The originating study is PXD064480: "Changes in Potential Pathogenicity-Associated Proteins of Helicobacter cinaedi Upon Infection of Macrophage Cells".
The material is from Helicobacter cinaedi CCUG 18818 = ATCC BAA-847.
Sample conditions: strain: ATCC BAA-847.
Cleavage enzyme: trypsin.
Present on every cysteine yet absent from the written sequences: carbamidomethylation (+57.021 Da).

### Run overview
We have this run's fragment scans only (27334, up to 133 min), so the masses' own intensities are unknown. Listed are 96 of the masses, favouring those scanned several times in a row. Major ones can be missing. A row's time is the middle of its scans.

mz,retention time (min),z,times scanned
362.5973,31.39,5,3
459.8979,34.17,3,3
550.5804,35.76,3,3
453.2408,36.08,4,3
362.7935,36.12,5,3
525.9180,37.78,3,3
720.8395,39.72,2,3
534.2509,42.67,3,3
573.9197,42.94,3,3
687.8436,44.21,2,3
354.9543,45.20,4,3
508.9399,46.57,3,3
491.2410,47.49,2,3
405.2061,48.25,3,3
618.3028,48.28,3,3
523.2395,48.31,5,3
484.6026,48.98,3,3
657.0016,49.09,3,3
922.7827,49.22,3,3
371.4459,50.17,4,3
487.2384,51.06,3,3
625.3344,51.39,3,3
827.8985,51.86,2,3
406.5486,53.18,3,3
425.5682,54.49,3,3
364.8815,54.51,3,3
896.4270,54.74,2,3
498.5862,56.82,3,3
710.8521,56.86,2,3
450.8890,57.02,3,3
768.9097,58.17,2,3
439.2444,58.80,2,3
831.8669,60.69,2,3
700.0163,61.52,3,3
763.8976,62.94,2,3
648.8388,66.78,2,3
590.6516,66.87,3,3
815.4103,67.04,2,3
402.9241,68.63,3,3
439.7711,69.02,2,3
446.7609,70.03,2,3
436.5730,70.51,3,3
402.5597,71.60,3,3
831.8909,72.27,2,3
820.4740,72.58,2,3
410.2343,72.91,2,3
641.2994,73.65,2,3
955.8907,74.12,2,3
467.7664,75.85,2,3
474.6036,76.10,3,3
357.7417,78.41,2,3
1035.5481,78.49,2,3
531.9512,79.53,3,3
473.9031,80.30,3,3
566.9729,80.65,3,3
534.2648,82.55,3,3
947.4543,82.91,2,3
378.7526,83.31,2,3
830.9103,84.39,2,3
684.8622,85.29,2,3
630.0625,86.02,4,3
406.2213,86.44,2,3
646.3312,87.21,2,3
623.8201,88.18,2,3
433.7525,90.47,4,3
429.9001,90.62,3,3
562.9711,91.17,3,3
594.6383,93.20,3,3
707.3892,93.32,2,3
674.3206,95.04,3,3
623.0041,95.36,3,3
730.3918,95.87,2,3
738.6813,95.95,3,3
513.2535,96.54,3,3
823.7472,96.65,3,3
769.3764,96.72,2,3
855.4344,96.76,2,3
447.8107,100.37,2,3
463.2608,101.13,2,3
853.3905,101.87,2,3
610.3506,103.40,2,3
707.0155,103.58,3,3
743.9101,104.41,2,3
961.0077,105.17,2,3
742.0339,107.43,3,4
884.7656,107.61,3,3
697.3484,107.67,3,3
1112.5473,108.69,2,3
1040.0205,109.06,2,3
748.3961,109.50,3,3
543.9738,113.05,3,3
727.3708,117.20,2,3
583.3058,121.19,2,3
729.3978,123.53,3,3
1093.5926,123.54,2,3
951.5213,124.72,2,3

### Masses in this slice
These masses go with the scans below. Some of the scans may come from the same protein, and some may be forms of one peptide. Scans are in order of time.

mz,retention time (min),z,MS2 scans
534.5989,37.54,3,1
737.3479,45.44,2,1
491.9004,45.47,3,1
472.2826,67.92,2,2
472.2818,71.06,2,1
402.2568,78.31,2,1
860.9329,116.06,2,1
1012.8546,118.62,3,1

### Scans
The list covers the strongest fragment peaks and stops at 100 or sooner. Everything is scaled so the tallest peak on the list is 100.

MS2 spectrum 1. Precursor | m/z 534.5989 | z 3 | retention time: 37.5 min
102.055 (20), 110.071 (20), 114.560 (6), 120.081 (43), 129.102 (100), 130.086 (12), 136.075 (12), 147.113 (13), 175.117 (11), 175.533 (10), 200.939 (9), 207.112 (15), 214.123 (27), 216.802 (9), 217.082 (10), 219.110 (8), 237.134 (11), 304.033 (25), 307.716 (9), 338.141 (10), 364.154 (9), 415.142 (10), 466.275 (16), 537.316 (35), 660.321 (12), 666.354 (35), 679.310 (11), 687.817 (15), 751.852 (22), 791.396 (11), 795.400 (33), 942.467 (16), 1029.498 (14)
Labelled peaks: 147.113 y1+, 466.275 y3+, 537.316 y4+, 666.354 y5+, 795.400 y6+, 942.467 y7+, 1029.498 y8+, 687.817 y11++, 751.852 y12++, 660.321 b6+, 129.102 y1-H2O+, 130.086 y1-NH3+, 679.310 y11-NH3++, 217.082 int. ES, 102.055 Imm-E, 120.081 Imm-F, 136.075 Imm-Y
Peptide candidates: {"VKESESFEEAYRK": 0.99}

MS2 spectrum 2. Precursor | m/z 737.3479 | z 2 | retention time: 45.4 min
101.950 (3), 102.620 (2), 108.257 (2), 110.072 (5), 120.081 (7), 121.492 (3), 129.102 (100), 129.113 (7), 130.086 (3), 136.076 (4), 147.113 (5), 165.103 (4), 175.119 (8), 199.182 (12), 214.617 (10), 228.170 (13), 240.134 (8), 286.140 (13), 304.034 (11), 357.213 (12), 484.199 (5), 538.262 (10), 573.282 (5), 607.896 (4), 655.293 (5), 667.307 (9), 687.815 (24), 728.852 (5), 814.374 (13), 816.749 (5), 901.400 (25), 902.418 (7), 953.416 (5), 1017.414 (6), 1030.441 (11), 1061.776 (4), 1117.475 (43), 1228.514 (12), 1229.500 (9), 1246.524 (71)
Relative to scan 1, the neutral mass is about 128.09 Da lighter. Moved by the same mass, divided by the ion's charge: scan 1's y5+ to 538.262 (y4+ here), y6+ to 667.307 (y5+ here), y7+ to 814.374 (y6+ here), y8+ to 901.400 (y7+ here), y12++ to 687.815 (y11++ here).
Labelled peaks: 175.119 y1+, 538.262 y4+, 667.307 y5+, 814.374 y6+, 901.400 y7+, 1030.441 y8+, 1117.475 y9+, 1246.524 y10+, 687.815 y11++, 228.170 b2+, 357.213 b3+, 573.282 b5+, 1228.514 y10-H2O+, 1229.500 y10-NH3+, 120.081 Imm-F, 129.113 Imm-R, 136.076 Imm-Y
Peptide candidates: {"VKESESFEEAYR": 0.99}

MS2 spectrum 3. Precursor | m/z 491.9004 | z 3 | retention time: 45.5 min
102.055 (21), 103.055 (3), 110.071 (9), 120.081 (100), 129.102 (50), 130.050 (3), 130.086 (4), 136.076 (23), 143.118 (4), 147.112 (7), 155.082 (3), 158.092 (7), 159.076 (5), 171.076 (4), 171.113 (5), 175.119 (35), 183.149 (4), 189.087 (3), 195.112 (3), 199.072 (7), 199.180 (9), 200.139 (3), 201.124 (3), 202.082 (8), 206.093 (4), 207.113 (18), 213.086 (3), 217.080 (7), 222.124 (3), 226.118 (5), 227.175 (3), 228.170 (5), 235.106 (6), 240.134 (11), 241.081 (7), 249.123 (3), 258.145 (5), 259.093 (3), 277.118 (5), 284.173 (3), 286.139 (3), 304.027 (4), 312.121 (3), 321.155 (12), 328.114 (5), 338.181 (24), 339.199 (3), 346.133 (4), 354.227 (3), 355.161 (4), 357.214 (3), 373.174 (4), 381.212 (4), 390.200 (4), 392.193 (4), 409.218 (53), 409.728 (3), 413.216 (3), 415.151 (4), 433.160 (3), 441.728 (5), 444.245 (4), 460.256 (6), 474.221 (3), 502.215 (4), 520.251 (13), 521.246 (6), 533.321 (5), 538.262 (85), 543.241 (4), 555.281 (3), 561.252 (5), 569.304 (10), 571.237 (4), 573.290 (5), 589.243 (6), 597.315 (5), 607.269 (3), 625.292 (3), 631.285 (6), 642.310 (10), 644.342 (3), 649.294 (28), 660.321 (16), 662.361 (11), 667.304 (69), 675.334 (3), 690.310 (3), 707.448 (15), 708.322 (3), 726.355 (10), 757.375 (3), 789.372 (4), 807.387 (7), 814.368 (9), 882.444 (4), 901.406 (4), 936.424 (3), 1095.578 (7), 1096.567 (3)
The same neutral mass as scan 2, at another charge and at about the same time. Recurring here: scan 2's b2+, b3+, b5+, y1+, y4+, y5+, y6+ and y7+.
Labelled peaks: 175.119 y1+, 338.181 y2+, 409.218 y3+, 538.262 y4+, 667.304 y5+, 814.368 y6+, 901.406 y7+, 228.170 b2+, 357.214 b3+, 444.245 b4+, 573.290 b5+, 660.321 b6+, 807.387 b7+, 936.424 b8+, 158.092 y1-NH3+, 321.155 y2-NH3+, 392.193 y3-NH3+, 520.251 y4-H2O+, 649.294 y5-H2O+, 339.199 b3-H2O+, 555.281 b5-H2O+, 642.310 b6-H2O+, 789.372 b7-H2O+, 189.087 int. ES-CO, 199.072 int. ES-H2O, 207.113 int. SF-CO, 217.080 int. ES, 235.106 int. SF, 240.134 int. KE-H2O, 241.081 int. EE-H2O, 249.123 int. FE-CO, 258.145 int. KE, 259.093 int. EE, 277.118 int. FE, 433.160 int. ESES, 474.221 int. KESE, 102.055 Imm-E, 120.081 Imm-F, 136.076 Imm-Y
Peptide candidates: {"VKESESFEEAYR": 0.95}

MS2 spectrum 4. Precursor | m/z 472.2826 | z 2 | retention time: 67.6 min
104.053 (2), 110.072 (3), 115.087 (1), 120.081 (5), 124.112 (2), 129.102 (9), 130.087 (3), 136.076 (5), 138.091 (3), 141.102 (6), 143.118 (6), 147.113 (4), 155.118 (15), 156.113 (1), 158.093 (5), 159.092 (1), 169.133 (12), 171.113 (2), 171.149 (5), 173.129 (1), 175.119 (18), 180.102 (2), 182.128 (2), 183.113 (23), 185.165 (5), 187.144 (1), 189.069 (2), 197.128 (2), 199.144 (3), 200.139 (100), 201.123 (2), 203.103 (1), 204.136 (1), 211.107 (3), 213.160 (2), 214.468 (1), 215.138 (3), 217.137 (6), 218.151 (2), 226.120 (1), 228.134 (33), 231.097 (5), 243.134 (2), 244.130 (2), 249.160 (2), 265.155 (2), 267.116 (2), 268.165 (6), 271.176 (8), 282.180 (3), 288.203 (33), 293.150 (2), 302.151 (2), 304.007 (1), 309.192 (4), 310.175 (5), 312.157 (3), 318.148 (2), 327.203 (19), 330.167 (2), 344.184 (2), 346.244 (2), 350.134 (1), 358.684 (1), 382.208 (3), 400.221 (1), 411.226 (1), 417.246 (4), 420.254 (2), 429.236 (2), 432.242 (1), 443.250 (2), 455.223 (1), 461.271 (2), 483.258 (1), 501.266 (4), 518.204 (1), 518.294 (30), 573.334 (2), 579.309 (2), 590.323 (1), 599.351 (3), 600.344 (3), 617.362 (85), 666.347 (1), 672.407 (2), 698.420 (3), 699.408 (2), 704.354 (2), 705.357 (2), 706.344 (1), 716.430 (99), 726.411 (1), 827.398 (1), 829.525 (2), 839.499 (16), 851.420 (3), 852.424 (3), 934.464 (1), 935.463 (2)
Labelled peaks: 175.119 y1+, 288.203 y2+, 417.246 y3+, 518.294 y4+, 617.362 y5+, 716.430 y6+, 228.134 b2+, 327.203 b3+, 158.093 y1-NH3+, 271.176 y2-NH3+, 400.221 y3-NH3+, 501.266 y4-NH3+, 599.351 y5-H2O+, 698.420 y6-H2O+, 699.408 y6-NH3+, 211.107 b2-NH3+, 309.192 b3-H2O+, 310.175 b3-NH3+, 200.139 a2+, 171.149 int. VV-CO, 173.129 int. VT-CO, 183.113 int. VT-H2O, 185.165 int. LV-CO, 199.144 int. VV, 201.123 int. VT, 203.103 int. TE-CO, 213.160 int. LV, 215.138 int. EL-CO, 231.097 int. TE, 243.134 int. EL, 312.157 int. VTE-H2O, 330.167 int. VTE, 344.184 int. TEL, 429.236 int. VVTE, 443.250 int. VTEL
Peptide candidates: {"NLVVTELR": 0.99}
Another precursor seems to contribute: IMGLM(ox)FNEDKAK/3 at m/z 471.57, with 147.113 y1+, 218.151 y2+, 302.151 b3+, 346.244 y3+, 461.271 y4+, 704.354 y6+, 851.420 y7+

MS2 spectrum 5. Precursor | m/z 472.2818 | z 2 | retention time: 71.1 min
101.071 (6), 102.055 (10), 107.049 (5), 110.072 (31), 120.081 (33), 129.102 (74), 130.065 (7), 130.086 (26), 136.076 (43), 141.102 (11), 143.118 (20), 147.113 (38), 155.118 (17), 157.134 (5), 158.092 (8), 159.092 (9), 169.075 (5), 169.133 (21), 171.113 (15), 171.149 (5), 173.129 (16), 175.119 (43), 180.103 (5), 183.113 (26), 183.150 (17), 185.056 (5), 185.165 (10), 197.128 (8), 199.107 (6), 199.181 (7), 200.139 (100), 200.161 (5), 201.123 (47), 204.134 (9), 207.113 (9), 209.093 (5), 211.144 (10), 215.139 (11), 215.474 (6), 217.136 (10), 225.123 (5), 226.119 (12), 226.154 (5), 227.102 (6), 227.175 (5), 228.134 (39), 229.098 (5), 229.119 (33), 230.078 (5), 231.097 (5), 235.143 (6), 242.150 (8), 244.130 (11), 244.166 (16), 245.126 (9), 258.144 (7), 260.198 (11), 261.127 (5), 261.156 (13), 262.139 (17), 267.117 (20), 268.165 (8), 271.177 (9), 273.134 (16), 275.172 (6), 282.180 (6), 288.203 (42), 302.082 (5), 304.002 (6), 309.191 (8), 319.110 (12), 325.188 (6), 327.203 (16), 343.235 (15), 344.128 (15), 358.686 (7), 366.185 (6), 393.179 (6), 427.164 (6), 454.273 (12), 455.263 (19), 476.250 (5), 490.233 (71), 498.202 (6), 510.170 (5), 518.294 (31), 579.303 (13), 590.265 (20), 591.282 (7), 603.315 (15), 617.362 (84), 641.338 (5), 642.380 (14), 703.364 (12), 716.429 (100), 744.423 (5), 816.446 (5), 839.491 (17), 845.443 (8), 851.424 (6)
Same precursor as scan 4, but 3 min later. The peaks in common include that scan's b2+, b3+, y1+, y2+, y4+, y5+ and y6+.
Labelled peaks: 175.119 y1+, 288.203 y2+, 518.294 y4+, 617.362 y5+, 716.429 y6+, 228.134 b2+, 327.203 b3+, 158.092 y1-NH3+, 271.177 y2-NH3+, 309.191 b3-H2O+, 200.139 a2+, 102.055 Imm-E
Peptide candidates: {"NLVVTELR": 0.99}
Another precursor seems to contribute: VEILPMDK/2 at m/z 472.76, with 147.113 y1+, 229.119 b2+, 262.139 y2+, 393.179 y3+, 490.233 y4+, 603.315 y5+, 845.443 y7+

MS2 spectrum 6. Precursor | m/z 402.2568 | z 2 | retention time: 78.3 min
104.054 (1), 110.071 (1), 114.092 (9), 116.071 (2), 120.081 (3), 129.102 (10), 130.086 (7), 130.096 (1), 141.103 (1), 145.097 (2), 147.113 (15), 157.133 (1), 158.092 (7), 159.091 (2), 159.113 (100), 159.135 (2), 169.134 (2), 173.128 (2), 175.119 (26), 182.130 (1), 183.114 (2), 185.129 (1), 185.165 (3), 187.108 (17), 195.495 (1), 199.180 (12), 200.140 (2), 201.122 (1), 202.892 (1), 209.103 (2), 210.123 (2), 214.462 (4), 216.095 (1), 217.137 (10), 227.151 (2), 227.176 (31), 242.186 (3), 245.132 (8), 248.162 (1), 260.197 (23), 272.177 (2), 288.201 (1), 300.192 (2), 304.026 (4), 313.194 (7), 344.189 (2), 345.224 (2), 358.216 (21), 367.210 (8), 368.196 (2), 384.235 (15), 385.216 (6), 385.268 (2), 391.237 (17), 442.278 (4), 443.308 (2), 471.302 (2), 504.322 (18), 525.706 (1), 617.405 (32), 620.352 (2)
Labelled peaks: 147.113 y1+, 260.197 y2+, 391.237 y3+, 504.322 y4+, 617.405 y5+, 187.108 b2+, 300.192 b3+, 129.102 y1-H2O+, 130.086 y1-NH3+, 242.186 y2-H2O+, 159.113 a2+, 199.180 int. IL-CO, 217.137 int. LM-CO, 227.176 int. IL, 245.132 int. LM, 358.216 int. ILM, 471.302 int. ILMI, 104.054 Imm-M
Peptide candidates: {"SVILMIK": 0.99}

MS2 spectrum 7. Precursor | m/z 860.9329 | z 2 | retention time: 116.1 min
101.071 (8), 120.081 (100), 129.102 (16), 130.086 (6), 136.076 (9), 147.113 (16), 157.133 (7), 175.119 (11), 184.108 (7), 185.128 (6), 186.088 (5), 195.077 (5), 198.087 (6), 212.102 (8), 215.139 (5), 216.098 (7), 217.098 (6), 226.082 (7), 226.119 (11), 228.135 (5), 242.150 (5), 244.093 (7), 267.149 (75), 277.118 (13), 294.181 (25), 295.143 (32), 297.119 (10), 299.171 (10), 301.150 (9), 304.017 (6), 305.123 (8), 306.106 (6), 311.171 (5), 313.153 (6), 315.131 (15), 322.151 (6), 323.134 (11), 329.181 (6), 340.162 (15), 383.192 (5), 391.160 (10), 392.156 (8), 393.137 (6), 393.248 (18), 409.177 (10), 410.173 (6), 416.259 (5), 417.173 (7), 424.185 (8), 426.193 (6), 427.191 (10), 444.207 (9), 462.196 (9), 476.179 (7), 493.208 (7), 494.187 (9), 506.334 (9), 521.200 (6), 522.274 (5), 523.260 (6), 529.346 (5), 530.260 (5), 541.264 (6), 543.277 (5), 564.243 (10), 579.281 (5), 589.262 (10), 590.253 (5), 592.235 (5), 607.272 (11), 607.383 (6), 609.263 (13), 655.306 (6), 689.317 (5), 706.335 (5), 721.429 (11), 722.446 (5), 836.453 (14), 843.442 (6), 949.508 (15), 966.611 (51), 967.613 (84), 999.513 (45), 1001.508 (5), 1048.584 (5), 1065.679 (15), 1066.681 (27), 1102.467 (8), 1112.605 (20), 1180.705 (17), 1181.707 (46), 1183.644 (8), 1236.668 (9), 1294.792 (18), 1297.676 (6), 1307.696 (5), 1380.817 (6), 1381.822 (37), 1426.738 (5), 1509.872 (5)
Labelled peaks: 147.113 y1+, 294.181 y2+, 393.248 y3+, 506.334 y4+, 607.383 y5+, 721.429 y6+, 836.453 y7+, 999.513 y8+, 1112.605 y9+, 1183.644 y10+, 1297.676 y11+, 1426.738 y12+, 295.143 b2+, 424.185 b3+, 609.263 b5+, 129.102 y1-H2O+, 130.086 y1-NH3+, 521.200 b4-NH3+, 592.235 b5-NH3+, 267.149 a2+, 297.119 int. ENA-H2O, 299.171 int. NAI, 311.171 int. NTL-H2O, 315.131 int. ENA, 329.181 int. NTL, 391.160 int. FEN, 393.137 int. YDN, 444.207 int. DNTL, 462.196 int. FENA, 494.187 int. YDNT, 120.081 Imm-F, 136.076 Imm-Y
Peptide candidates: {"FFENAIYDNTLVFK": 0.99}
Another precursor seems to contribute: NPQSIDVPNLLLLQR/2 at m/z 860.49, with 175.119 y1+, 212.102 b2+, 340.162 b3+, 416.259 y3+, 427.191 b4+, 529.346 y4+, 655.306 b6+, 966.611 y8+, 1065.679 y9+, 1180.705 y10+, 1380.817 y12+

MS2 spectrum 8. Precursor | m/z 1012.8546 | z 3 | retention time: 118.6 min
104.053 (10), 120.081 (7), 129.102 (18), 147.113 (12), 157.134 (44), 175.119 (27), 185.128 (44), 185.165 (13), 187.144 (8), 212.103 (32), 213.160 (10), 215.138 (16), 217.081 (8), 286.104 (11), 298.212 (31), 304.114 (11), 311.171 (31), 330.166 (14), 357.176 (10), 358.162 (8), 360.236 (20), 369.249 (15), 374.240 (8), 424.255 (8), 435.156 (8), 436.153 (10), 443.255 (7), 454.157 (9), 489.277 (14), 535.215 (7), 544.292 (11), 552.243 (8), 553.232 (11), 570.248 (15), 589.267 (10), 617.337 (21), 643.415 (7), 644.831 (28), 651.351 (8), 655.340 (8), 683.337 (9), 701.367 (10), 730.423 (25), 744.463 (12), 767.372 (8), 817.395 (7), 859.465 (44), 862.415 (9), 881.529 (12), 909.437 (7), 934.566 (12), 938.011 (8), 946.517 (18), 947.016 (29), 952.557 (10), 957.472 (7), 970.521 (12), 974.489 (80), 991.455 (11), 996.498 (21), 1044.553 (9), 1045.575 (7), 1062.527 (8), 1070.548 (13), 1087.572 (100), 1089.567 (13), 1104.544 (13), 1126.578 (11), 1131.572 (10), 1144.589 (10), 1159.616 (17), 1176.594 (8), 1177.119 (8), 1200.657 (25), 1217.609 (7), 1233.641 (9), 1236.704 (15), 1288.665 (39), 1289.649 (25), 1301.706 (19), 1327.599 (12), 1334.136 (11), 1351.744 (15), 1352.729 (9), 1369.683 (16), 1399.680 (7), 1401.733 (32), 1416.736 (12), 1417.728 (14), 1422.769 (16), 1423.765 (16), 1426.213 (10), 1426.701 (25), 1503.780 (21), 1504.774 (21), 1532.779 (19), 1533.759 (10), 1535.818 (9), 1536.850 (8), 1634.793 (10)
Labelled peaks: none made
Peptide candidates: unassigned

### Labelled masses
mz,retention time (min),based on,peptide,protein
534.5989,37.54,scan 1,VKESESFEEAYRK,rpsU
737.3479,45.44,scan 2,VKESESFEEAYR,rpsU
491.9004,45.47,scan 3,VKESESFEEAYR,rpsU
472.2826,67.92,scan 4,NLVVTELR,rpsU
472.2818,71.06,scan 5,NLVVTELR,rpsU
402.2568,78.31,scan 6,SVILMIK,coaX
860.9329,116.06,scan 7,FFENAIYDNTLVFK,coaX
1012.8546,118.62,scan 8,unknown,-

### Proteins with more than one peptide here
- Scans 1, 2, 3, 4 and 5: 3 peptides of Small ribosomal subunit protein bS21 (rpsU, A0AAI8QHV0). These scans cover residues 6-18 and 26-33 of its 70 residues.
- Scans 6 and 7: 2 peptides of Type III pantothenate kinase (coaX, A0AAI8MMT1). These scans cover residues 156-162 and 183-196 of its 206 residues.